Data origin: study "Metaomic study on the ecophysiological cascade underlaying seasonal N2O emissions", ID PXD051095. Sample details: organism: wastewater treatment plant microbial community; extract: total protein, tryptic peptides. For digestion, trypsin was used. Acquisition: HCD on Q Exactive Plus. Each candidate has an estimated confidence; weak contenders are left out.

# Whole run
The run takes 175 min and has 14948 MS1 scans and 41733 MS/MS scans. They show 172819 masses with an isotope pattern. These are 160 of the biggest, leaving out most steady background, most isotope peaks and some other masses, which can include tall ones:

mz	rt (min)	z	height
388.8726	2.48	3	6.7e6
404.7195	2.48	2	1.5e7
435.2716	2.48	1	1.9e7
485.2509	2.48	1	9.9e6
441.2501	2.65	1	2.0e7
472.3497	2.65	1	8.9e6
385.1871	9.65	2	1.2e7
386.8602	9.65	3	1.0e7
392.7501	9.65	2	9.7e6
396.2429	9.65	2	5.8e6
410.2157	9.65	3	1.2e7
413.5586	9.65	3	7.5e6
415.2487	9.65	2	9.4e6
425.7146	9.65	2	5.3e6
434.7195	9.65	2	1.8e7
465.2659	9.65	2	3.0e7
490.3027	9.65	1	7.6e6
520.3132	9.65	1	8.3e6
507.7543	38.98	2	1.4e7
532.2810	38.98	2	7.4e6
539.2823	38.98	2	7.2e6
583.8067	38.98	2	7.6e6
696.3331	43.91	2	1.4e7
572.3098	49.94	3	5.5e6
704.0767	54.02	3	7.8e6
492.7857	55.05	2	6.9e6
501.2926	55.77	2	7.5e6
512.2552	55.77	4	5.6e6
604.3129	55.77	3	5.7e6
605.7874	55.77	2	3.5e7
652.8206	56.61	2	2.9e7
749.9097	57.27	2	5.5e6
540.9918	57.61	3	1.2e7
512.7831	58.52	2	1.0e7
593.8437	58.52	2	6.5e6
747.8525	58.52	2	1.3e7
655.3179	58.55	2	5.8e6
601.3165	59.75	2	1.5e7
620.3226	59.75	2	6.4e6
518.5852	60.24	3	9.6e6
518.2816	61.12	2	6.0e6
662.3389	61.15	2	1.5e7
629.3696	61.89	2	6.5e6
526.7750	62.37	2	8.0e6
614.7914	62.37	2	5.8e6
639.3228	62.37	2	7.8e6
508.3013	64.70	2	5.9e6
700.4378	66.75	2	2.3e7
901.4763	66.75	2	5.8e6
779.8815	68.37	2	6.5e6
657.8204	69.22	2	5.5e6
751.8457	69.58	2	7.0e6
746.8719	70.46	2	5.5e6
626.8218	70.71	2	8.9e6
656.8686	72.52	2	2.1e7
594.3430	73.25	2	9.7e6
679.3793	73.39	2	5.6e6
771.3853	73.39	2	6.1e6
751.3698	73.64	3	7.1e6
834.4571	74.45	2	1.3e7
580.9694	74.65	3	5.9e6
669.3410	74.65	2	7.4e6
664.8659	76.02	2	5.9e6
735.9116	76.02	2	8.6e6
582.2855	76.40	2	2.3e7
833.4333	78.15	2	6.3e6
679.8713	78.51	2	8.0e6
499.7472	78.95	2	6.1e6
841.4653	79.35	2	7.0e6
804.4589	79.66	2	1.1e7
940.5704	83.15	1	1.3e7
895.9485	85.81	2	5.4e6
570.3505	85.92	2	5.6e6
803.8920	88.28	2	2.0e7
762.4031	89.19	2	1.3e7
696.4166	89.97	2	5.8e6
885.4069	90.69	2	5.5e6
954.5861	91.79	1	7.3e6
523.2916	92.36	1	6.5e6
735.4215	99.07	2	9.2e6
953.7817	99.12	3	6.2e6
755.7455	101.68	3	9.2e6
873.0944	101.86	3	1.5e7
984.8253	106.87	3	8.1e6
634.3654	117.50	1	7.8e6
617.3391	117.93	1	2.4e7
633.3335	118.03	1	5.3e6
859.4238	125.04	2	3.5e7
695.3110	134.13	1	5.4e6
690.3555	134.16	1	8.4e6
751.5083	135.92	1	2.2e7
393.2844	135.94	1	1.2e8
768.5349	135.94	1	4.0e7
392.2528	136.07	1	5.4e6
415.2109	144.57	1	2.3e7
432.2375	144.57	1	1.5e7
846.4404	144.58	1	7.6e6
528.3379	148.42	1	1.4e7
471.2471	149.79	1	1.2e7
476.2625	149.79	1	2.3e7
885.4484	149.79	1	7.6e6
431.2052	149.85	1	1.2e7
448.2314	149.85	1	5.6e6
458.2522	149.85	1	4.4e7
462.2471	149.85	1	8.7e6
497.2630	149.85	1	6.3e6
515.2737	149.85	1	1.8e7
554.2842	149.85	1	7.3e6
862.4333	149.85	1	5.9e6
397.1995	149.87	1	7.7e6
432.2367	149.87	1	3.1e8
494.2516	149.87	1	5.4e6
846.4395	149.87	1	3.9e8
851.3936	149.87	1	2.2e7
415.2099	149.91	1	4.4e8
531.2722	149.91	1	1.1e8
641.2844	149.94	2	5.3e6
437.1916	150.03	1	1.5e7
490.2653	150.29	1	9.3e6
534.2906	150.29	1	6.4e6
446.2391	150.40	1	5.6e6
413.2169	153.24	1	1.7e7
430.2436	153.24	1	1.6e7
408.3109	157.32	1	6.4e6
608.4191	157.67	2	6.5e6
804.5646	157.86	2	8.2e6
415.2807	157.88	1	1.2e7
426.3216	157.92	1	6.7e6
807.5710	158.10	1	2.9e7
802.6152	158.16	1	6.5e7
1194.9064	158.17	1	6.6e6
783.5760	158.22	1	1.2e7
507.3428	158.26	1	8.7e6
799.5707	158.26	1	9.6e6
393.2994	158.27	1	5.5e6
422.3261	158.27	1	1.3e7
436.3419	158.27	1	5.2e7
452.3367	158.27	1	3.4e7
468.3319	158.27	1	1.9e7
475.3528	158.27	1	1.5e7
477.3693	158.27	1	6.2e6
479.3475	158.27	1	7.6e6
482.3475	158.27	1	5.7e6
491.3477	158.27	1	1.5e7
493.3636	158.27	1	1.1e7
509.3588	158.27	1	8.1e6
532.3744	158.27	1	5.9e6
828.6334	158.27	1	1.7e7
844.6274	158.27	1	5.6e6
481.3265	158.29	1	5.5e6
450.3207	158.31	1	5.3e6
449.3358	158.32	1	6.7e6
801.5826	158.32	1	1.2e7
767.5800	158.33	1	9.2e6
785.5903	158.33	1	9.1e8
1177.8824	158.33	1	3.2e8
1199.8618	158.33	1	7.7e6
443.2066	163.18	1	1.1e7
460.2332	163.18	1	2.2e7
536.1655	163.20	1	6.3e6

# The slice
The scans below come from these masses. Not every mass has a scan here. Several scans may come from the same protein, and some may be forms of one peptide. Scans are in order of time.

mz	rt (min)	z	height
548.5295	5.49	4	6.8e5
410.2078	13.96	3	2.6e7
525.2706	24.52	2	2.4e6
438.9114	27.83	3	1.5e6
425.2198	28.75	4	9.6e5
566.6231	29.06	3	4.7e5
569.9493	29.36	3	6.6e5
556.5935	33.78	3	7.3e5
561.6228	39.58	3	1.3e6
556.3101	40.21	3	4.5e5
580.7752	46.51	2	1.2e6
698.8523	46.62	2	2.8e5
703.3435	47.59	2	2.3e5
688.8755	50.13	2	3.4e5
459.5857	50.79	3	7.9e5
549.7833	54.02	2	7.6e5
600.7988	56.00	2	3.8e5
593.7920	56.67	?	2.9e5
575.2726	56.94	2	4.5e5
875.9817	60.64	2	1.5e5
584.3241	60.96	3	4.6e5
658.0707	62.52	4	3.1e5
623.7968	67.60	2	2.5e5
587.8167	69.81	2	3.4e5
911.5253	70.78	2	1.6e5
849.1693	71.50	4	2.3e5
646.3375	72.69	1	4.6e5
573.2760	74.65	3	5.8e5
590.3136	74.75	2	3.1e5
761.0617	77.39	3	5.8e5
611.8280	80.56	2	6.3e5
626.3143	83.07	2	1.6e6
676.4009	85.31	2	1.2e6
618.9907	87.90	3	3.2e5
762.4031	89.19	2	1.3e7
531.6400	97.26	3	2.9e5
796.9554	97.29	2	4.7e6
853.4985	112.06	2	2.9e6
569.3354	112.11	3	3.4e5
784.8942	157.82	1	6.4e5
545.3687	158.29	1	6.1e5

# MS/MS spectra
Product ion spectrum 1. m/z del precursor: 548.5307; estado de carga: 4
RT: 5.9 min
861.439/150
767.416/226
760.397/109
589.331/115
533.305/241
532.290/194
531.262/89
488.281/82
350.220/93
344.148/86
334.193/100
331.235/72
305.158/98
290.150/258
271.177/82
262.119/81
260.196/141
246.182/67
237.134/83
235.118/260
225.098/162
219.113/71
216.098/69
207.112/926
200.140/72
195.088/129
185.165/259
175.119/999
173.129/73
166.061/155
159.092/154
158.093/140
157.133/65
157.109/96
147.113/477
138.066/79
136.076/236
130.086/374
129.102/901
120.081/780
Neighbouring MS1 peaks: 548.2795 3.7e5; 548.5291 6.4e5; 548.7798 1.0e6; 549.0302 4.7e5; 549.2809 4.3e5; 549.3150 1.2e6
Match: LVHGGSEVFHSHHPHSGTIR
Confidence: low, 60%
Also possible: none of these (low, 40%)
Source protein: Plastocyanin-like domain-containing protein (NIDE3937, D8P7X5, Nitrospira defluvii), if the peptide is right
Ions assigned: 175.119 (y1), 120.081 (Imm-F), 185.165 (a2), 533.305 (y5), 767.416 (y7), 158.093 (y1-NH3), 157.109 (y1-H2O), 350.220 (b3), 271.177 (y2-NH3)

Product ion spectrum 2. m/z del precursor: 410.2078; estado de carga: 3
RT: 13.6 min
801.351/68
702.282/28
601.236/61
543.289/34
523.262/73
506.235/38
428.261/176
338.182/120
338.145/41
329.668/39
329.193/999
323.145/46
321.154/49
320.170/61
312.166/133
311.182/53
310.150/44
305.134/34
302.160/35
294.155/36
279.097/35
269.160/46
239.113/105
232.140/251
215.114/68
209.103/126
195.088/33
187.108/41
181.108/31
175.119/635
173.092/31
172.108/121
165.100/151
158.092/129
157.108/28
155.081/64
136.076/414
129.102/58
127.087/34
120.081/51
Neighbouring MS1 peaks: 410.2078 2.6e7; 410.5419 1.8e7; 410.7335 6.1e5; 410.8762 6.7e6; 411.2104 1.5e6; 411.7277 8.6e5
Match: VTHANYDVPGR
Confidence: very high, 99%
Also possible: none
Source protein: Ammonia monooxygenase subunit B (SAMN05216334_10989, A0A1H5UXP0, Nitrosomonas ureae)
Ions assigned: 329.193 (y3), 175.119 (y1), 136.076 (Imm-Y), 232.140 (y2), 428.261 (y4), 165.100 (y3++), 312.166 (y3-NH3), 158.092 (y1-NH3), 209.103 (int. HA), 338.182 (b3), 239.113 (int. TH), 523.262 (b5), 801.351 (b7), 215.114 (y2-NH3), 155.081 (int. PG), 320.170 (b3-H2O), 311.182 (y3-H2O), 323.145 (int. HAN), 310.150 (int. THA), 506.235 (b5-NH3), 279.097 (int. YD), 127.087 (int. PG-CO), 543.289 (y5), 181.108 (int. HA-CO), 157.108 (y1-H2O)

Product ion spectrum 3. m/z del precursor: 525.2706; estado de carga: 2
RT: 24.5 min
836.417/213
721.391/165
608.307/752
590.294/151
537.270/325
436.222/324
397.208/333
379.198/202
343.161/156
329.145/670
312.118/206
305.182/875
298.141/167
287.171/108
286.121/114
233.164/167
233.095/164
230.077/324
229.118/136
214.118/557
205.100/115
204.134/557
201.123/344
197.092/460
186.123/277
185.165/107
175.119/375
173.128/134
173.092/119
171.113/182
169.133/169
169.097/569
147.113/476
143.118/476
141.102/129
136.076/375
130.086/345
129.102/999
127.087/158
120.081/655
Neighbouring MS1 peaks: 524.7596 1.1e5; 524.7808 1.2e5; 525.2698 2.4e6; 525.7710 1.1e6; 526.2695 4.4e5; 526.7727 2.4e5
Match: VNDIATMTGK
Confidence: very high, 99%
Also possible: none
Source protein: Ammonia monooxygenase subunit B (SAMN05216334_10989, A0A1H5UXP0, Nitrosomonas ureae)
Ions assigned: 129.102 (y1-H2O), 305.182 (y3), 608.307 (y6), 329.145 (b3), 204.134 (y2), 214.118 (b2), 147.113 (y1), 197.092 (b2-NH3), 130.086 (y1-NH3), 201.123 (int. DI-CO), 537.270 (y5), 436.222 (y4), 230.077 (int. ND), 186.123 (a2), 836.417 (y8), 312.118 (b3-NH3), 721.391 (y7), 233.095 (int. TM), 343.161 (int. NDI), 590.294 (y6-H2O), 229.118 (int. DI), 173.092 (int. AT), 205.100 (int. TM-CO), 287.171 (y3-H2O)

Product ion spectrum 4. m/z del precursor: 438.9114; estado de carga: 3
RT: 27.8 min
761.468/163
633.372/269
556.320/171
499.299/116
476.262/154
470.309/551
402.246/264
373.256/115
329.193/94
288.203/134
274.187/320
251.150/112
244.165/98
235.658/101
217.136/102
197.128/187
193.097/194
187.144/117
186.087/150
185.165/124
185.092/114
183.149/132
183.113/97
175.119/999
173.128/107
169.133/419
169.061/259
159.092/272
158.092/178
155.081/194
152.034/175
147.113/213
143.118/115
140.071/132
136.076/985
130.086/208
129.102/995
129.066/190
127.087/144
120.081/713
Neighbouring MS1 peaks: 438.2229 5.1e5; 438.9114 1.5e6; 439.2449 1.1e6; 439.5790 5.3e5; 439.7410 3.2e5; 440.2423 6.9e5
Match: GQDGPVKYPVVR
Confidence: very high, 99%
Also possible: none
Source protein: Plastocyanin-like domain-containing protein (NIDE3937, D8P7X5, Nitrospira defluvii)
Ions assigned: 175.119 (y1), 136.076 (Imm-Y), 470.309 (y4), 169.133 (int. PV-CO), 274.187 (y2), 633.372 (y5), 169.061 (b2-NH3), 155.081 (int. GP), 197.128 (int. PV), 158.092 (a2), 556.320 (y10-H2O++), 761.468 (y6), 186.087 (b2), 127.087 (int. GP-CO), 499.299 (y9-NH3++), 373.256 (y3), 235.658 (y4++)

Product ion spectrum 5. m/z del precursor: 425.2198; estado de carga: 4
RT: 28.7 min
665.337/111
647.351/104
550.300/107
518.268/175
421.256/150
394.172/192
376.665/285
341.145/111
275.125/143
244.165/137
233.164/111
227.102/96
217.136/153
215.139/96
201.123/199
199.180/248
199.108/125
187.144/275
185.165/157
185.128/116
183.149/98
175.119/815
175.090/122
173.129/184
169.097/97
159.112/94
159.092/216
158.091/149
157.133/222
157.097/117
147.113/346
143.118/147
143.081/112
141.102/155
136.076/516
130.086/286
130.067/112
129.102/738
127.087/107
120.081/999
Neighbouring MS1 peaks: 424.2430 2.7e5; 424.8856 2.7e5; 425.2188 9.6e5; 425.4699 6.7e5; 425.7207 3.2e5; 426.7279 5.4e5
Match: HHHPAGDLVSPEFVR
Confidence: high, 90%
Also possible: none
Source protein: Plastocyanin-like domain-containing protein (NIDE3937, D8P7X5, Nitrospira defluvii)
Ions assigned: 120.081 (Imm-F), 175.119 (y1), 376.665 (b7++), 394.172 (b3-H2O), 421.256 (y3), 158.091 (y1-NH3), 275.125 (b2), 341.145 (int. PAGD), 550.300 (y4), 647.351 (y5)

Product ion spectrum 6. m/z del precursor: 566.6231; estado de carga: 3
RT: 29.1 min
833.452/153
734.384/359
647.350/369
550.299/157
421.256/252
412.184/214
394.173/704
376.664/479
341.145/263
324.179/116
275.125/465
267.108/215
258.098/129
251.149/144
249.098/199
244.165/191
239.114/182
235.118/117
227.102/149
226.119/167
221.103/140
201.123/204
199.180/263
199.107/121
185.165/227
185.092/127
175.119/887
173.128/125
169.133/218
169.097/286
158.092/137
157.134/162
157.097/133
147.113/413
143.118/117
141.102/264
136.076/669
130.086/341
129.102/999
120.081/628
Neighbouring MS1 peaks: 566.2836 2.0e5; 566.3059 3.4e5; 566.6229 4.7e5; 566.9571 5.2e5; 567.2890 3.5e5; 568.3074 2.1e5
Same neutral mass as scan 5, at another charge and at about the same time. Shared peaks include scan 5's b2, b7++, y1, y3, y4 and y5.
Match: HHHPAGDLVSPEFVR
Confidence: very high, 99%
Also possible: none
Source protein: Plastocyanin-like domain-containing protein (NIDE3937, D8P7X5, Nitrospira defluvii)
Ions assigned: 175.119 (y1), 394.173 (b3-H2O), 120.081 (Imm-F), 376.664 (b7++), 275.125 (b2), 647.350 (y5), 734.384 (y6), 169.097 (int. PA), 141.102 (int. PA-CO), 341.145 (int. PAGD), 421.256 (y3), 412.184 (b3), 226.119 (int. PAG), 550.299 (y4), 833.452 (y7), 227.102 (int. PE), 158.092 (y1-NH3), 157.097 (int. SP-CO), 185.092 (int. SP), 199.107 (int. PE-CO), 235.118 (int. HP), 324.179 (y5++)

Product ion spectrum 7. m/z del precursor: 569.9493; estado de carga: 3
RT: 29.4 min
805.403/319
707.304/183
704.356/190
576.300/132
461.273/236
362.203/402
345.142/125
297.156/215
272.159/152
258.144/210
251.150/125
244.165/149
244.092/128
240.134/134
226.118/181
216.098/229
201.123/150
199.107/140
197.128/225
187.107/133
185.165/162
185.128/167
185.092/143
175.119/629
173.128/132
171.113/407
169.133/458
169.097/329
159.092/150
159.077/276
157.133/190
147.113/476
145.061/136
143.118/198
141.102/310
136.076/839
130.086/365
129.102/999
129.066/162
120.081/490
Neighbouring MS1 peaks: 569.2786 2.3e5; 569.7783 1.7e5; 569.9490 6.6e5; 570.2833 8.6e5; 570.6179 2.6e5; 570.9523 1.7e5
Match: GSQYRDPVTGADVSQK
Confidence: very high, 99%
Also possible: none
Source protein: Plastocyanin-like domain-containing protein (NIDE3937, D8P7X5, Nitrospira defluvii)
Ions assigned: 129.102 (y1-H2O), 136.076 (Imm-Y), 147.113 (y1), 362.203 (y3), 130.086 (y1-NH3), 805.403 (y8), 461.273 (y4), 258.144 (y2-NH3), 704.356 (y7), 707.304 (b6), 145.061 (b2), 576.300 (y5), 244.092 (int. GAD), 345.142 (int. TGAD)

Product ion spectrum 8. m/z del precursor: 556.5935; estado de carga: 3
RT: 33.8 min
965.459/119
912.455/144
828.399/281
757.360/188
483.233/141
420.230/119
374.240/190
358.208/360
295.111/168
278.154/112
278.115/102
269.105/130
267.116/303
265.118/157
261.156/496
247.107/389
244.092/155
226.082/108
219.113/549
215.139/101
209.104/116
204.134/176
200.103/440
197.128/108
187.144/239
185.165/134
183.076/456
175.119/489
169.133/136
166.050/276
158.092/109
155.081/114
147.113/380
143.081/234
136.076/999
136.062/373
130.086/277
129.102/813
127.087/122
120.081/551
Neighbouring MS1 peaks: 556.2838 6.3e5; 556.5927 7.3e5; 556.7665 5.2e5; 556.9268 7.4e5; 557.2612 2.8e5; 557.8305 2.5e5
Match: AANESVMHAGQYAYR
Confidence: high, 90%
Also possible: none
Source protein: Large ribosomal subunit protein bL20 (rplT, R4Z5C7, Candidatus Neomicrothrix)
Ions assigned: 136.076 (Imm-Y), 175.119 (y1), 828.399 (y7), 143.081 (b2), 757.360 (y6), 483.233 (y8++), 965.459 (y8), 158.092 (y1-NH3)

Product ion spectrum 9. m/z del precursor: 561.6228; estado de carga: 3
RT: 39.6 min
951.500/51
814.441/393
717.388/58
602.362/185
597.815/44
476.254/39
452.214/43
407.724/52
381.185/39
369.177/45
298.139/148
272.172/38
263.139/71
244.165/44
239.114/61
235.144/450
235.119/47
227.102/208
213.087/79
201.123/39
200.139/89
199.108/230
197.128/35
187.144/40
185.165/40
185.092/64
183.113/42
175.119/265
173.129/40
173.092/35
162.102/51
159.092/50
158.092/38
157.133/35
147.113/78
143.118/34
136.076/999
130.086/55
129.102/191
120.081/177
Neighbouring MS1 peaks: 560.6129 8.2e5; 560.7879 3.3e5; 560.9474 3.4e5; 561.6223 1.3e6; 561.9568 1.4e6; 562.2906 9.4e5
Match: VYPEAATHPDNSIIR
Confidence: very high, 99%
Also possible: none
Source protein: Putative Nitrite reductase (NO-forming) (BN381_80376, R4Z731, Candidatus Neomicrothrix)
Ions assigned: 136.076 (Imm-Y), 235.144 (a2), 814.441 (y7), 175.119 (y1), 199.108 (int. PE-CO), 227.102 (int. PE), 602.362 (y5), 298.139 (int. PEA), 213.087 (int. PD), 263.139 (b2), 185.092 (int. PD-CO), 239.114 (int. TH), 717.388 (y6), 407.724 (y7++), 951.500 (y8), 235.119 (int. HP), 369.177 (int. PEAA), 597.815 (y11++), 183.113 (int. SI-H2O), 173.129 (int. SI-CO), 381.185 (int. AATH), 201.123 (int. SI), 476.254 (y8++), 158.092 (y1-NH3), 173.092 (int. AT)

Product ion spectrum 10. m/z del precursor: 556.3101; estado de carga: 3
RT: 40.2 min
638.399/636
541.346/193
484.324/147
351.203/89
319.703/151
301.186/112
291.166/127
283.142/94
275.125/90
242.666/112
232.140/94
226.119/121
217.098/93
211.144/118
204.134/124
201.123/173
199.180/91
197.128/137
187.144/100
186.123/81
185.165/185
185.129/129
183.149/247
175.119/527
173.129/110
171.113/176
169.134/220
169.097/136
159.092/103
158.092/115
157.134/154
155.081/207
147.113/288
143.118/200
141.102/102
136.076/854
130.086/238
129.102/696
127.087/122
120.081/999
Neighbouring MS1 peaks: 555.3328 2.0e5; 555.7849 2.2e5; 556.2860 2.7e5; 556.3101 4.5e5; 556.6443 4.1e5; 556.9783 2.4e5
Match: VAGDKTDVSGVPGPVIR
Confidence: high, 90%
Also possible: none
Source protein: Putative Nitrite reductase (NO-forming) (BN381_80376, R4Z731, Candidatus Neomicrothrix)
Ions assigned: 638.399 (y6), 175.119 (y1), 143.118 (a2), 541.346 (y5), 171.113 (b2), 319.703 (y6++), 484.324 (y4), 158.092 (y1-NH3), 242.666 (y4++), 351.203 (int. VPGP)

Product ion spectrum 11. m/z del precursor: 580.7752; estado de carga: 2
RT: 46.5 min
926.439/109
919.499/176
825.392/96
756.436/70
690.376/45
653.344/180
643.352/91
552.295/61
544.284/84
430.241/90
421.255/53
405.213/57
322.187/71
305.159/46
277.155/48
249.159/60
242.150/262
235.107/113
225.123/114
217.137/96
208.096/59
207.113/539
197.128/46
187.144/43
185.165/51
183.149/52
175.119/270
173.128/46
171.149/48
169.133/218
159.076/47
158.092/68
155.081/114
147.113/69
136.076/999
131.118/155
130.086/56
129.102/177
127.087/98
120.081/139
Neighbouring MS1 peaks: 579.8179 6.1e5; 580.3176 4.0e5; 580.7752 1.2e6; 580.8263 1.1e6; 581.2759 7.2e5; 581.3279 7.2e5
Match: AYTGDTMVFR
Confidence: very high, 99%
Also possible: none
Source protein: Plastocyanin-like domain-containing protein (NIDE3937, D8P7X5, Nitrospira defluvii)
Ions assigned: 136.076 (Imm-Y), 207.113 (a2), 175.119 (y1), 653.344 (y5), 120.081 (Imm-F), 235.107 (b2), 926.439 (y8), 825.392 (y7), 322.187 (y2), 158.092 (y1-NH3), 552.295 (y4), 421.255 (y3), 159.076 (int. TG), 305.159 (y2-NH3)

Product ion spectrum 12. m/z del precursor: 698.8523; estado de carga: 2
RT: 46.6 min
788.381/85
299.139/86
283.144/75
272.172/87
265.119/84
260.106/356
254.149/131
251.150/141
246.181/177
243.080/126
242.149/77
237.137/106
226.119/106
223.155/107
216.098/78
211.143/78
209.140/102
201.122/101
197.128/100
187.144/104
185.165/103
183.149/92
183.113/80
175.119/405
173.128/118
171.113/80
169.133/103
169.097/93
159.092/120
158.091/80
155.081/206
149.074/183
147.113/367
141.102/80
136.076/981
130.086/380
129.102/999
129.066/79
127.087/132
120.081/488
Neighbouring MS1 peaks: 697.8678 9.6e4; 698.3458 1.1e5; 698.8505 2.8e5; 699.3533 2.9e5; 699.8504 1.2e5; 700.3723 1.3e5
Match: MQIHVYDTYVK
Confidence: high, 90%
Also possible: none
Source protein: DUF2024 domain-containing protein (SAMN05216334_1333, A0A1H5XWH9, Nitrosomonas ureae)
Ions assigned: 129.102 (y1-H2O), 136.076 (Imm-Y), 130.086 (y1-NH3), 147.113 (y1), 260.106 (b2), 246.181 (y2), 243.080 (b2-NH3), 788.381 (y6)

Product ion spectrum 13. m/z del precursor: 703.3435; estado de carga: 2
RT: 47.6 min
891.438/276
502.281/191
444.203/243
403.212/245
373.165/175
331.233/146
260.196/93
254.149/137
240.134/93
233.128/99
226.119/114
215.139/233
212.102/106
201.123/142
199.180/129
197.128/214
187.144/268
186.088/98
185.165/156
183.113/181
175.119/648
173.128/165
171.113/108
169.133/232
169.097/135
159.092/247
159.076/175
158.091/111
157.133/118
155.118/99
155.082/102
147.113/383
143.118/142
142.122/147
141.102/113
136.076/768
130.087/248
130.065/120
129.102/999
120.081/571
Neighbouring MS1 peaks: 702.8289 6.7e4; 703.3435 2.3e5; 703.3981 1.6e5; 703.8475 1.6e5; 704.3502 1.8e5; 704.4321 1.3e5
Match: ITGENPYEVPMR
Confidence: high, 90%
Also possible: none
Source protein: succinate dehydrogenase (IPN02_11340, A0A936TDI7, Candidatus Neomicrothrix)
Ions assigned: 136.076 (Imm-Y), 175.119 (y1), 891.438 (y7), 187.144 (a2), 403.212 (y3), 215.139 (b2), 197.128 (b2-H2O), 502.281 (y4), 254.149 (b3-H2O), 158.091 (y1-NH3)

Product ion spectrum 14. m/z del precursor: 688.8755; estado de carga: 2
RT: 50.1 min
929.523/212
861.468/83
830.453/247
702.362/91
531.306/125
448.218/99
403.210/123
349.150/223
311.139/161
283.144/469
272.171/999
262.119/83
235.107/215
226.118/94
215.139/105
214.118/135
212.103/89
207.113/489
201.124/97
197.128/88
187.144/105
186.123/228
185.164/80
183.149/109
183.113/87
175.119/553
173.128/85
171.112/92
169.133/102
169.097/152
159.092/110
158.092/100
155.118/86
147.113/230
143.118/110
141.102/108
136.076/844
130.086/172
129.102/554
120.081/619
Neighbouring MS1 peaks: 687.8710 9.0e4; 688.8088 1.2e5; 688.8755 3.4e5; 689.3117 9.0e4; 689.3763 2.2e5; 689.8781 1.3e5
Match: SFNVVALDRPMK
Confidence: very high, 99%
Also possible: none
Source protein: Plastocyanin-like domain-containing protein (NIDE3937, D8P7X5, Nitrospira defluvii)
Ions assigned: 120.081 (Imm-F), 129.102 (y1-H2O), 207.113 (a2), 830.453 (y7), 147.113 (y1), 349.150 (b3), 235.107 (b2), 929.523 (y8), 130.086 (y1-NH3), 531.306 (y4), 448.218 (b4)

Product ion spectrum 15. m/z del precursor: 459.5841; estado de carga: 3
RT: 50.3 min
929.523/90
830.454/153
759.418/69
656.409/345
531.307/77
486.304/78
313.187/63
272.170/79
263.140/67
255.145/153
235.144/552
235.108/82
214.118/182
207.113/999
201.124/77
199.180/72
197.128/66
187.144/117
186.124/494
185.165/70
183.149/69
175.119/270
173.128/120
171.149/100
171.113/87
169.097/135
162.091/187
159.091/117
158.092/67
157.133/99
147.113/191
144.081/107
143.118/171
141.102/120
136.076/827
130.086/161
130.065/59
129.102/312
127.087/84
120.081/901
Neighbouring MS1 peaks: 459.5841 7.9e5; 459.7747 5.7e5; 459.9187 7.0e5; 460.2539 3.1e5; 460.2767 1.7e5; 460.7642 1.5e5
Same neutral mass as scan 14, in a different charge state and at about the same time. The peaks in common include that scan's b2, y1, y4, y7 and y8.
Match: SFNVVALDRPMK
Confidence: very high, 99%
Also possible: none
Source protein: Plastocyanin-like domain-containing protein (NIDE3937, D8P7X5, Nitrospira defluvii)
Ions assigned: 207.113 (a2), 120.081 (Imm-F), 129.102 (y1-H2O), 147.113 (y1), 130.086 (y1-NH3), 830.454 (y7), 929.523 (y8), 235.108 (b2), 531.307 (y4), 759.418 (y6), 313.187 (int. NVV)

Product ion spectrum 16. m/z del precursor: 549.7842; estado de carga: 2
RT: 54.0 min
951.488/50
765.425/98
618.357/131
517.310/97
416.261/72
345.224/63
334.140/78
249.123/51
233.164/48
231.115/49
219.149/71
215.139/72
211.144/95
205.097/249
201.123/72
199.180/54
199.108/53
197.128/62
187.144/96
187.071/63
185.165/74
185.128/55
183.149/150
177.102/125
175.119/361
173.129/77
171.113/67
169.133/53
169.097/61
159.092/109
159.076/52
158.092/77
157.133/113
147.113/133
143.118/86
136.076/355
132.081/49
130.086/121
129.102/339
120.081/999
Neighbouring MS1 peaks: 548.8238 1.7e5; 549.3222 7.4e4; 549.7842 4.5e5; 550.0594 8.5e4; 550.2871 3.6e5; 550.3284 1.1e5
Match: FGEFTTAGIR
Confidence: very high, 99%
Also possible: none
Source protein: a variant or close relative of Ammonia monooxygenase subunit B (SAMN05216334_10989, A0A1H5UXP0, Nitrosomonas ureae)
Ions assigned: 120.081 (Imm-F), 175.119 (y1), 205.097 (b2), 618.357 (y6), 177.102 (a2), 765.425 (y7), 517.310 (y5), 143.118 (int. GI-CO), 334.140 (b3), 158.092 (y1-NH3), 416.261 (y4), 171.113 (int. GI), 345.224 (y3), 187.071 (int. GE), 159.076 (int. GE-CO), 249.123 (int. FT), 951.488 (y9), 231.115 (int. FT-H2O)

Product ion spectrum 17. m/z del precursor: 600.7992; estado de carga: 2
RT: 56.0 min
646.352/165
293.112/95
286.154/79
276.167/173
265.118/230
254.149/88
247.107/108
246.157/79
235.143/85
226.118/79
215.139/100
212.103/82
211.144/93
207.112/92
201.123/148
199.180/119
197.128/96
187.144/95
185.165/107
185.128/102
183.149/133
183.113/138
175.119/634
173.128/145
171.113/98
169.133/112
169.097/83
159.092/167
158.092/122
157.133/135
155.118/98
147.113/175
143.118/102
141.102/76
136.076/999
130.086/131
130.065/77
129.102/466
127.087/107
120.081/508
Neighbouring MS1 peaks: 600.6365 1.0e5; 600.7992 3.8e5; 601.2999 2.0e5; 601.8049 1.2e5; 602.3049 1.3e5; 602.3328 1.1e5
Match: EYYVAALTDR
Confidence: high, 90%
Also possible: none
Source protein: Succinate--CoA ligase [ADP-forming] subunit beta (sucC, A0A5S4EGN4, Candidatus Accumulibacter)
Ions assigned: 136.076 (Imm-Y), 175.119 (y1), 265.118 (a2), 646.352 (y6), 158.092 (y1-NH3), 293.112 (b2)

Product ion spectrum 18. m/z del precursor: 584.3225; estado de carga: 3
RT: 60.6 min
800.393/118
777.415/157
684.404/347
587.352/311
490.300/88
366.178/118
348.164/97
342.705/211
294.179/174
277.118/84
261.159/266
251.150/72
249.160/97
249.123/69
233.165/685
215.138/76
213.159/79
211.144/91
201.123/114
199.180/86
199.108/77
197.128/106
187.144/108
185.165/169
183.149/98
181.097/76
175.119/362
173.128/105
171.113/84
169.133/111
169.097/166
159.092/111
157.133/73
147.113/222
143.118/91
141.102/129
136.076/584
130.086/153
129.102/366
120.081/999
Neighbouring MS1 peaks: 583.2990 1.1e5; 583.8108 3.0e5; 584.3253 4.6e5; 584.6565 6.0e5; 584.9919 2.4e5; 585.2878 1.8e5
Match: EVHLSYAPAVPPTITR
Confidence: high, 90%
Also possible: none
Source protein: Putative Nitrite reductase (NO-forming) (BN381_80376, R4Z731, Candidatus Neomicrothrix)
Ions assigned: 136.076 (Imm-Y), 175.119 (y1), 684.404 (y6), 587.352 (y5), 342.705 (y6++), 294.179 (y5++), 800.393 (b7), 366.178 (b3), 201.123 (a2), 348.164 (b3-H2O), 490.300 (y4)

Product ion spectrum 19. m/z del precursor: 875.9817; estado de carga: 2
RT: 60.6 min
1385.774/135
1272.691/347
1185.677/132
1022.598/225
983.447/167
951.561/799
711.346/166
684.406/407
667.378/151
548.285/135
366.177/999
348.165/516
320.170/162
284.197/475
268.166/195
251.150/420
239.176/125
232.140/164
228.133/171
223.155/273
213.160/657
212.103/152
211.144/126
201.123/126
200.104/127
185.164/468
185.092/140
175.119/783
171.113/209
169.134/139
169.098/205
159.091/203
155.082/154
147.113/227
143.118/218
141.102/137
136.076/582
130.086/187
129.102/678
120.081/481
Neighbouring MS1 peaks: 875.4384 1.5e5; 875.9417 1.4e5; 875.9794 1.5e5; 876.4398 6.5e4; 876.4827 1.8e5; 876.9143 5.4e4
Same neutral mass as scan 18, at another charge and at about the same time. The peaks in common include scan 18's b3, y1 and y6.
Match: EVHLSYAPAVPPTITR
Confidence: high, 90%
Also possible: none
Source protein: Putative Nitrite reductase (NO-forming) (BN381_80376, R4Z731, Candidatus Neomicrothrix)
Ions assigned: 366.177 (b3), 951.561 (y9), 175.119 (y1), 136.076 (Imm-Y), 348.165 (b3-H2O), 251.150 (int. HL), 684.406 (y6), 1272.691 (y12), 223.155 (int. HL-CO), 1022.598 (y10), 143.118 (int. AV-CO), 171.113 (int. AV), 169.098 (int. AP), 268.166 (int. PAV), 711.346 (b6-H2O), 667.378 (y6-NH3), 141.102 (int. AP-CO), 1385.774 (y13), 548.285 (b5-H2O), 201.123 (a2)

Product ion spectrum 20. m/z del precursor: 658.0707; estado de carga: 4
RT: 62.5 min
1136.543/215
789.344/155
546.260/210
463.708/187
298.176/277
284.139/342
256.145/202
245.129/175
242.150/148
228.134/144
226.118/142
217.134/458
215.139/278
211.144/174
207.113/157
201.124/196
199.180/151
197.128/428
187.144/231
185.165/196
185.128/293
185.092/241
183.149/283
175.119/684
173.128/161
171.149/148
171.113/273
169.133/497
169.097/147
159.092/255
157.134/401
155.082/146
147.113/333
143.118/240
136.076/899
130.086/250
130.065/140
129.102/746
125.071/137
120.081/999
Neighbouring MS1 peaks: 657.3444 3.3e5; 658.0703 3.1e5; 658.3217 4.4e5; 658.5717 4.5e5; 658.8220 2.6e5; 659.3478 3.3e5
Match: VPFSANHSGAPWLEPIHQDANGER
Confidence: high, 90%
Also possible: none
Source protein: Plastocyanin-like domain-containing protein (NIDE3937, D8P7X5, Nitrospira defluvii)
Ions assigned: 120.081 (Imm-F), 175.119 (y1), 169.133 (a2), 197.128 (b2), 159.092 (Imm-W), 1136.543 (y10), 546.260 (y5), 463.708 (y8++), 789.344 (y7), 226.118 (int. GAP)

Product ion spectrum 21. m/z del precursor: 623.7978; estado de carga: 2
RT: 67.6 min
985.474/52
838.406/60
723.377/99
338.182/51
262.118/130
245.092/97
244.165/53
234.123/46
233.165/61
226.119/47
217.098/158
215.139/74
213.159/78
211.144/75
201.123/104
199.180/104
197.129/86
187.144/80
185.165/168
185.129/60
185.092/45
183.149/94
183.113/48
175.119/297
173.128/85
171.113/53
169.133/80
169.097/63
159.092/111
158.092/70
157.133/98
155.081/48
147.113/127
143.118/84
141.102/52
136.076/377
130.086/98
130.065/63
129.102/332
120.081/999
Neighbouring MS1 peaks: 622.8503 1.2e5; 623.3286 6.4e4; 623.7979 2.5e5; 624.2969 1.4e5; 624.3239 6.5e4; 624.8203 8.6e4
Match: FNFDSNALYR
Confidence: very high, 99%
Also possible: none
Source protein: Succinate--CoA ligase [ADP-forming] subunit beta (sucC, A0A5S4EGN4, Candidatus Accumulibacter)
Ions assigned: 120.081 (Imm-F), 136.076 (Imm-Y), 175.119 (y1), 262.118 (b2), 723.377 (y6), 157.133 (int. AL-CO), 245.092 (b2-NH3), 158.092 (y1-NH3), 838.406 (y7), 185.129 (int. AL), 985.474 (y8), 338.182 (y2), 234.123 (a2)

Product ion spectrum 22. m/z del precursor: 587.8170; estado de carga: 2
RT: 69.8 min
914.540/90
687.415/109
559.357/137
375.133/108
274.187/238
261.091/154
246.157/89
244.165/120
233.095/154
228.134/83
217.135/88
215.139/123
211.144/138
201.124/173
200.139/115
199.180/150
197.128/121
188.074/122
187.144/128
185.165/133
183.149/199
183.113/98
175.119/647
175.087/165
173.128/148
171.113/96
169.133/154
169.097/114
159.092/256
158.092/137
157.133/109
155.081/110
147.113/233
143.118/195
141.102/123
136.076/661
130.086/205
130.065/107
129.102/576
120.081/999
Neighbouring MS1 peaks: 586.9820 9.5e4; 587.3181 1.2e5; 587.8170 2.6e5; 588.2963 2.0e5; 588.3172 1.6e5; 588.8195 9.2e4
Match: MENLQSLLAR
Confidence: very high, 99%
Also possible: none
Source protein: D-3-phosphoglycerate dehydrogenase (ACCUM_1142, A0A5S4ESZ2, Candidatus Accumulibacter)
Ions assigned: 175.119 (y1), 233.095 (a2), 261.091 (b2), 158.092 (y1-NH3), 559.357 (y5), 687.415 (y6), 375.133 (b3), 914.540 (y8), 246.157 (y2)

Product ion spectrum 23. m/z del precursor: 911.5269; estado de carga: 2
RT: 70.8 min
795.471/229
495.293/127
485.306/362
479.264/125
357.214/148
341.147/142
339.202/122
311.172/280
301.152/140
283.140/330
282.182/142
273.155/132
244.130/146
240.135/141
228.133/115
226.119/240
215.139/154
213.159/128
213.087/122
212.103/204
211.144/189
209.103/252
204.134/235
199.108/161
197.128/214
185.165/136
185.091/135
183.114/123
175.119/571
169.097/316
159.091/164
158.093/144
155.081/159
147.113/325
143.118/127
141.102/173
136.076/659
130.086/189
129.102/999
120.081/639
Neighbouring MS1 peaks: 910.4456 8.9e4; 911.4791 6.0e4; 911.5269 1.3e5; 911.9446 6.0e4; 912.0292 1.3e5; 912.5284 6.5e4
Match: VGSGVLVSVTQPVNPAIGK
Confidence: high, 90%
Also possible: none
Source protein: Glycine zipper 2TM domain-containing protein (CRU78_19145, A0A6A7RZR2, Candidatus Accumulibacter)
Ions assigned: 129.102 (a2), 485.306 (y5), 283.140 (b4-H2O), 147.113 (y1), 311.172 (int. PVN), 226.119 (b3-H2O), 204.134 (y2), 795.471 (y8), 130.086 (y1-NH3), 357.214 (int. SGVL), 244.130 (b3), 282.182 (int. PAI), 301.152 (b4), 273.155 (a4), 495.293 (b6-H2O), 479.264 (int. PVNPA), 339.202 (int. PAIG)

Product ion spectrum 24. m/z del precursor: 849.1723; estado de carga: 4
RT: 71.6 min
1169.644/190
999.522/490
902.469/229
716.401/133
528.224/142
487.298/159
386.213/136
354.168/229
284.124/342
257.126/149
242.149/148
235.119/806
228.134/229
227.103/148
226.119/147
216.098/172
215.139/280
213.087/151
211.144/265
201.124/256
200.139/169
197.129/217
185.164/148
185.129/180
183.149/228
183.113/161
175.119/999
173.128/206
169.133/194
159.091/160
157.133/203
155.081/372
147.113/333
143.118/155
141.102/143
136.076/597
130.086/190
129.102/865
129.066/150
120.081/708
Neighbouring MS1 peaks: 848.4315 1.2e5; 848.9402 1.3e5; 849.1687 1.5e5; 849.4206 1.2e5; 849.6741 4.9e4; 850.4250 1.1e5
Match: HPHNIDFHSVTGMHGGASDLLVAPGESAAIQAR at M+1
Confidence: low, 60%
Also possible: none of these (low, 40%)
Source protein: Putative Nitrite reductase (NO-forming) (BN381_80376, R4Z731, Candidatus Neomicrothrix), if the peptide is right
Ions assigned: 175.119 (y1), 235.119 (b2), 120.081 (Imm-F), 999.522 (y10), 284.124 (int. PGE), 354.168 (b3-H2O), 902.469 (y9), 216.098 (int. GAS), 487.298 (y4), 226.119 (int. APG), 716.401 (y7)

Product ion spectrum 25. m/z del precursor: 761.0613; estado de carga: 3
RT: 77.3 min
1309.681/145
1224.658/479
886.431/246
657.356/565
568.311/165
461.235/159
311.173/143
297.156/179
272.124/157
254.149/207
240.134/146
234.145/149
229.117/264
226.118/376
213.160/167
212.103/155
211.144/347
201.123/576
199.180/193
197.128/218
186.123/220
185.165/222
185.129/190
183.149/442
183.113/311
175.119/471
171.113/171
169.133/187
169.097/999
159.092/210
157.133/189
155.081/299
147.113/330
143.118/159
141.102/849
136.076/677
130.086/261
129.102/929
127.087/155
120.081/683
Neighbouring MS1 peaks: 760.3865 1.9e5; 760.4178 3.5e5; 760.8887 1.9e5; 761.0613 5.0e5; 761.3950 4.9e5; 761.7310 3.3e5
Match: GAPAMGGMSALIPIKNDPVANEK
Confidence: high, 90%
Also possible: none
Source protein: Malate synthase (ACCUM_0476, A0A5S4EKE7, Candidatus Accumulibacter)
Ions assigned: 129.102 (y1-H2O), 657.356 (y6), 1224.658 (y11), 226.118 (b3), 147.113 (y1), 130.086 (y1-NH3), 886.431 (y8), 297.156 (b4), 461.235 (y4)

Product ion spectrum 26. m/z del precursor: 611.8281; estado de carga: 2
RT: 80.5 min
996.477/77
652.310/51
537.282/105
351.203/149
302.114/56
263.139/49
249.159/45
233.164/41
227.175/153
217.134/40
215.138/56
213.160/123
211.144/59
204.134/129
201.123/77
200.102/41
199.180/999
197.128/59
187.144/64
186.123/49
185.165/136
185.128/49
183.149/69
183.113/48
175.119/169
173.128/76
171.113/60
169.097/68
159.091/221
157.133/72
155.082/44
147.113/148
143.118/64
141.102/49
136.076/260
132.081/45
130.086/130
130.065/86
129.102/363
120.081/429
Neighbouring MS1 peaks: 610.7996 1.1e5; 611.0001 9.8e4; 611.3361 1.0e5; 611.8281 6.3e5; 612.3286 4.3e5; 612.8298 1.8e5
Match: LIGSTVDWFGK
Confidence: very high, 99%
Also possible: none
Source protein: Plastocyanin-like domain-containing protein (NIDE3937, D8P7X5, Nitrospira defluvii)
Ions assigned: 199.180 (a2), 120.081 (Imm-F), 129.102 (y1-H2O), 159.091 (Imm-W), 227.175 (b2), 351.203 (y3), 147.113 (y1), 130.086 (y1-NH3), 204.134 (y2), 537.282 (y4), 996.477 (y9), 201.123 (int. TV), 173.128 (int. TV-CO), 143.118 (int. IG-CO), 171.113 (int. IG), 302.114 (int. DW), 652.310 (y5), 186.123 (y2-H2O), 183.113 (int. TV-H2O)

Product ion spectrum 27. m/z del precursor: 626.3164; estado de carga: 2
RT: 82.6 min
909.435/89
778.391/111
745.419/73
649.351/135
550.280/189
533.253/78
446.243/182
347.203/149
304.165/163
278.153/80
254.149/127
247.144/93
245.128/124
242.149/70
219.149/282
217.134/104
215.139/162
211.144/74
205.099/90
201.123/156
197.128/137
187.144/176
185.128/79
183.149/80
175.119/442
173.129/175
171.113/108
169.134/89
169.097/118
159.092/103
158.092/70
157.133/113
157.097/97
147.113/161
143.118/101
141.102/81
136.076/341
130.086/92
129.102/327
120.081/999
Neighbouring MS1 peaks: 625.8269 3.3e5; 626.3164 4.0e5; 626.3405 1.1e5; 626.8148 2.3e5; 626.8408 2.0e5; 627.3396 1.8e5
Match: GAITMEVPFMR
Confidence: very high, 99%
Also possible: none
Source protein: Malate synthase (ACCUM_0476, A0A5S4EKE7, Candidatus Accumulibacter)
Ions assigned: 120.081 (Imm-F), 175.119 (y1), 550.280 (y4), 649.351 (y5), 778.391 (y6), 909.435 (y7), 533.253 (y4-NH3), 242.149 (b3), 158.092 (y1-NH3)

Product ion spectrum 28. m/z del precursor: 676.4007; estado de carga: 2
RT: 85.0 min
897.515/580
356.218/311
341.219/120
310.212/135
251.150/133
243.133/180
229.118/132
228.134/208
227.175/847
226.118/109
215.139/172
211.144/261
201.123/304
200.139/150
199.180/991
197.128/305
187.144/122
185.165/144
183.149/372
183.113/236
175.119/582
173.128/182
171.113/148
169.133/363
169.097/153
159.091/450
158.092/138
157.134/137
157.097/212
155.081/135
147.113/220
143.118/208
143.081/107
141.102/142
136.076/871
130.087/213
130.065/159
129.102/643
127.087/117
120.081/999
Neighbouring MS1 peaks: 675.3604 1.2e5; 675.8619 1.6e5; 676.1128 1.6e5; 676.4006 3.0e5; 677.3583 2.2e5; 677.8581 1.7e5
Match: ILEVPVGEGLLGR
Confidence: high, 90%
Also possible: none
Source protein: ATP synthase subunit alpha (atpA, A0A1H5RSB0, Nitrosomonas ureae)
Ions assigned: 199.180 (a2), 227.175 (b2), 175.119 (y1), 897.515 (y9), 356.218 (b3), 158.092 (y1-NH3), 341.219 (int. GLLG)

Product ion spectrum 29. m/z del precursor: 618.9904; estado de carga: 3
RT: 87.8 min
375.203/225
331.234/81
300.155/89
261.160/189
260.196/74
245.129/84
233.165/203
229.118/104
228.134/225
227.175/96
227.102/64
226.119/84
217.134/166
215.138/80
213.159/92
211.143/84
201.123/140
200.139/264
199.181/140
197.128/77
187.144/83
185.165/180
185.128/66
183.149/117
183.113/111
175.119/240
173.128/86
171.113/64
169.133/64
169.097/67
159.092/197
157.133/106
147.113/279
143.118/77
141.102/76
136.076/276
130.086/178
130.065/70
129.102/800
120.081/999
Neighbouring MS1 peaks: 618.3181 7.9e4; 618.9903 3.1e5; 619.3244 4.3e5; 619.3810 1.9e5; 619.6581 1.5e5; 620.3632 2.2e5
Match: SKQEHDPFEVVIDALK
Confidence: low, 55%
Also possible: none of these (low, 45%)
Source protein: a variant or close relative of Pyruvate, phosphate dikinase (CRU78_13630, A0A6A7RVL7, Candidatus Accumulibacter), if the peptide is right
Ions assigned: 120.081 (Imm-F), 129.102 (y1-H2O), 147.113 (y1), 130.086 (y1-NH3), 300.155 (int. IDA), 331.234 (y3), 260.196 (y2)

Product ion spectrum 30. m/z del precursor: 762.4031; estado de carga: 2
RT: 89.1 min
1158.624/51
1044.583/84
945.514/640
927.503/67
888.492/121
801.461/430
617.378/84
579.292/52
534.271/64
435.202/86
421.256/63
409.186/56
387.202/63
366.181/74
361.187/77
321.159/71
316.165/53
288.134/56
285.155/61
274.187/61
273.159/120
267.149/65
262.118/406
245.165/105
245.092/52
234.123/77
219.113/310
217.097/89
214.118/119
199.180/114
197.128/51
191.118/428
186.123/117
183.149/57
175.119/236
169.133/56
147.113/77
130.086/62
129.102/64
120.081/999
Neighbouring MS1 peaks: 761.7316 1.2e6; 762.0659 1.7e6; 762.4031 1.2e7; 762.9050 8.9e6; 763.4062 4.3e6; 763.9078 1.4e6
Match: AFFNVGSPSPVFVR
Confidence: very high, 99%
Also possible: none
Source protein: Ammonia monooxygenase subunit B (SAMN05216334_10989, A0A1H5UXP0, Nitrosomonas ureae)
Ions assigned: 120.081 (Imm-F), 945.514 (y9), 801.461 (y7), 191.118 (a2), 262.118 (int. FN), 219.113 (b2), 175.119 (y1), 888.492 (y8), 214.118 (int. NV), 186.123 (int. NV-CO), 617.378 (y5), 1044.583 (y10), 234.123 (int. FN-CO), 361.187 (int. FNV), 366.181 (b3), 927.503 (y9-H2O), 421.256 (y3), 274.187 (y2), 169.133 (int. PV-CO), 409.186 (int. FFN), 579.292 (b5), 197.128 (int. PV), 1158.624 (y11)

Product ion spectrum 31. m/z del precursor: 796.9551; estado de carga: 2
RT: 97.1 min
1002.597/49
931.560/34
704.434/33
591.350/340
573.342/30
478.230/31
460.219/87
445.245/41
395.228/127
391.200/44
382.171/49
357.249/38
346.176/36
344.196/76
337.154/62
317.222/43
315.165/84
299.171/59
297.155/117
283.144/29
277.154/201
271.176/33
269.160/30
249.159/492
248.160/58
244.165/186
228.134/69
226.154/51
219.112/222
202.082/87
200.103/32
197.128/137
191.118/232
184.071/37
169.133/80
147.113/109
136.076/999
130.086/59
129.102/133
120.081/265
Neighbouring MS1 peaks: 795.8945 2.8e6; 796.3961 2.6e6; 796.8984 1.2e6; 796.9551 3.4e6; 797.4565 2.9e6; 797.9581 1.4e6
Match: YINSIAGAVIPVFTK
Confidence: very high, 99%
Also possible: none
Source protein: Ammonia monooxygenase subunit B (SAMN05216334_10989, A0A1H5UXP0, Nitrosomonas ureae)
Ions assigned: 136.076 (Imm-Y), 249.159 (a2), 591.350 (y5), 120.081 (Imm-F), 277.154 (b2), 197.128 (int. PV), 129.102 (y1-H2O), 395.228 (y3), 297.155 (int. INS-H2O), 147.113 (y1), 202.082 (int. NS), 460.219 (b4-H2O), 315.165 (int. INS), 169.133 (int. PV-CO), 344.196 (int. PVF), 228.134 (int. IN), 299.171 (int. AGAV), 130.086 (y1-NH3), 248.160 (y2), 1002.597 (y10), 391.200 (b3), 445.245 (int. PVFT), 184.071 (int. NS-H2O), 931.560 (y9), 704.434 (y6), 200.103 (int. AGA), 478.230 (b4), 573.342 (y5-H2O)

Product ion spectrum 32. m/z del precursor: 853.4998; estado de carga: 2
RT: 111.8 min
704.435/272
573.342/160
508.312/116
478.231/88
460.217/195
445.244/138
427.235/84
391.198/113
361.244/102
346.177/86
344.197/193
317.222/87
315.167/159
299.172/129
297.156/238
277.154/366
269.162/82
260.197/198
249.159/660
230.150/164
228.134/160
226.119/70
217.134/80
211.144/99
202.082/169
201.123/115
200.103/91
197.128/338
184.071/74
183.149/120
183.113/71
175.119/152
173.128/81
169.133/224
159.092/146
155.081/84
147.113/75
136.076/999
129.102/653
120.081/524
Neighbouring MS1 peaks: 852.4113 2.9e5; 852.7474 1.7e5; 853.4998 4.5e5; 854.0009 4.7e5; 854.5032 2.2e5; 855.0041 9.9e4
Relative to scan 31, the neutral mass is about 113.09 Da heavier. Recurring here: scan 31's b2, b3 and b4. Shifted by that mass: that scan's y1 to 260.197 (y2 here), y2 to 361.244 (y3 here), y3 to 508.312 (y4 here), y5 to 704.435 (y6 here).
Match: YINSIAGAVIPVFTKL
Confidence: high, 90%
Also possible: none
Source protein: Ammonia monooxygenase subunit B (SAMN05216334_10989, A0A1H5UXP0, Nitrosomonas ureae)
Ions assigned: 136.076 (Imm-Y), 249.159 (a2), 120.081 (Imm-F), 277.154 (b2), 197.128 (int. PV), 704.435 (y6), 297.156 (int. INS-H2O), 169.133 (int. PV-CO), 260.197 (y2), 460.217 (b4-H2O), 344.197 (int. PVF), 202.082 (int. NS), 230.150 (int. TK), 228.134 (int. IN), 573.342 (int. PVFTK), 315.167 (int. INS), 445.244 (int. PVFT), 299.172 (int. AGAV), 183.149 (int. IP-CO), 508.312 (y4), 201.123 (int. SI), 391.198 (b3), 361.244 (y3), 211.144 (int. IP), 200.103 (int. AGA), 478.231 (b4), 173.128 (int. SI-CO), 184.071 (int. NS-H2O), 183.113 (int. SI-H2O)

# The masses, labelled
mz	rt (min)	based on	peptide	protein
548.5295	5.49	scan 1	LVHGGSEVFHSHHPHSGTIR (uncertain)	Plastocyanin-like domain-containing protein (D8P7X5), if the peptide is right
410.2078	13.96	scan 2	VTHANYDVPGR	Ammonia monooxygenase subunit B (A0A1H5UXP0)
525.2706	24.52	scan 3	VNDIATMTGK	Ammonia monooxygenase subunit B (A0A1H5UXP0)
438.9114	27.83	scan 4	GQDGPVKYPVVR	Plastocyanin-like domain-containing protein (D8P7X5)
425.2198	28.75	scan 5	HHHPAGDLVSPEFVR	Plastocyanin-like domain-containing protein (D8P7X5)
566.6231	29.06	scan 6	HHHPAGDLVSPEFVR	Plastocyanin-like domain-containing protein (D8P7X5)
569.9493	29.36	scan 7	GSQYRDPVTGADVSQK	Plastocyanin-like domain-containing protein (D8P7X5)
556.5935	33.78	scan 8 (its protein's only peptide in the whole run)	AANESVMHAGQYAYR	rplT (rests on one peptide)
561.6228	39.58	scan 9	VYPEAATHPDNSIIR	Putative Nitrite reductase (NO-forming) (R4Z731)
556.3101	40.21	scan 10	VAGDKTDVSGVPGPVIR	Putative Nitrite reductase (NO-forming) (R4Z731)
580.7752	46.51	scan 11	AYTGDTMVFR	Plastocyanin-like domain-containing protein (D8P7X5)
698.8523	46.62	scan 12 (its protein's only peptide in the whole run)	MQIHVYDTYVK	DUF2024 domain-containing protein (A0A1H5XWH9) (rests on one peptide)
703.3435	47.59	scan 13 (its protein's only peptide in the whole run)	ITGENPYEVPMR	succinate dehydrogenase (A0A936TDI7) (rests on one peptide)
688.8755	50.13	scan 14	SFNVVALDRPMK	Plastocyanin-like domain-containing protein (D8P7X5)
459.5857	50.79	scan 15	SFNVVALDRPMK	Plastocyanin-like domain-containing protein (D8P7X5)
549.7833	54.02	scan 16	FGEFTTAGIR	a variant or close relative of Ammonia monooxygenase subunit B (A0A1H5UXP0)
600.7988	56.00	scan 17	EYYVAALTDR	sucC
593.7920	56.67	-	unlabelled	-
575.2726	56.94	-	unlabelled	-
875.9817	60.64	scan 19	EVHLSYAPAVPPTITR	Putative Nitrite reductase (NO-forming) (R4Z731)
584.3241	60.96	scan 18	EVHLSYAPAVPPTITR	Putative Nitrite reductase (NO-forming) (R4Z731)
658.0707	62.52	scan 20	VPFSANHSGAPWLEPIHQDANGER	Plastocyanin-like domain-containing protein (D8P7X5)
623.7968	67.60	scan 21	FNFDSNALYR	sucC
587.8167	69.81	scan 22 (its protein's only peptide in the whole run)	MENLQSLLAR	D-3-phosphoglycerate dehydrogenase (A0A5S4ESZ2) (rests on one peptide)
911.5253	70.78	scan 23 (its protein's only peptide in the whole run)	VGSGVLVSVTQPVNPAIGK	Glycine zipper 2TM domain-containing protein (A0A6A7RZR2) (rests on one peptide)
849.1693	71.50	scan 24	HPHNIDFHSVTGMHGGASDLLVAPGESAAIQAR at M+1 (uncertain)	Putative Nitrite reductase (NO-forming) (R4Z731), if the peptide is right
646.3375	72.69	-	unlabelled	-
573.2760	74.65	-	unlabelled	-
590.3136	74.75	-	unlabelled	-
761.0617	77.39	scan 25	GAPAMGGMSALIPIKNDPVANEK	Malate synthase (A0A5S4EKE7)
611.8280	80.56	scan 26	LIGSTVDWFGK	Plastocyanin-like domain-containing protein (D8P7X5)
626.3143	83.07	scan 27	GAITMEVPFMR	Malate synthase (A0A5S4EKE7)
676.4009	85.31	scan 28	ILEVPVGEGLLGR	atpA
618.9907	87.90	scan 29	SKQEHDPFEVVIDALK (uncertain)	a variant or close relative of Pyruvate, phosphate dikinase (A0A6A7RVL7), if the peptide is right
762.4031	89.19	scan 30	AFFNVGSPSPVFVR	Ammonia monooxygenase subunit B (A0A1H5UXP0)
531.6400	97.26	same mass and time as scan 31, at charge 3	YINSIAGAVIPVFTK	Ammonia monooxygenase subunit B (A0A1H5UXP0)
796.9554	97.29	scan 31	YINSIAGAVIPVFTK	Ammonia monooxygenase subunit B (A0A1H5UXP0)
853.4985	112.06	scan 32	YINSIAGAVIPVFTKL	Ammonia monooxygenase subunit B (A0A1H5UXP0)
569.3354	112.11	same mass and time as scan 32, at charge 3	YINSIAGAVIPVFTKL	Ammonia monooxygenase subunit B (A0A1H5UXP0)
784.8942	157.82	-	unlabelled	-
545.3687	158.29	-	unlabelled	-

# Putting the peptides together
- Scans 2, 3, 16, 30, 31 and 32: 6 peptides of Ammonia monooxygenase subunit B (SAMN05216334_10989, A0A1H5UXP0, Nitrosomonas ureae) or of its close relatives.
- Scans 4, 5, 6, 7, 11, 14, 15, 20 and 26: 7 peptides of Plastocyanin-like domain-containing protein (NIDE3937, D8P7X5, Nitrospira defluvii). These scans cover residues 477-488, 579-589, 701-724, 950-964, 1137-1146, 1260-1271 and 1414-1429 of its 1645 residues. Scan 1 may belong here too.
- Scans 9, 10, 18 and 19: 3 peptides of Putative Nitrite reductase (NO-forming) (BN381_80376, R4Z731, Candidatus Neomicrothrix). These scans cover residues 66-81, 115-131 and 306-320 of its 506 residues. Scan 24 may belong here too.
- Scans 17 and 21: 2 peptides of Succinate--CoA ligase [ADP-forming] subunit beta (sucC, A0A5S4EGN4, Candidatus Accumulibacter). These scans cover residues 107-116 and 216-225 of its 386 residues.
- Scans 25 and 27: 2 peptides of Malate synthase (ACCUM_0476, A0A5S4EKE7, Candidatus Accumulibacter). These scans cover residues 297-307 and 321-343 of its 532 residues.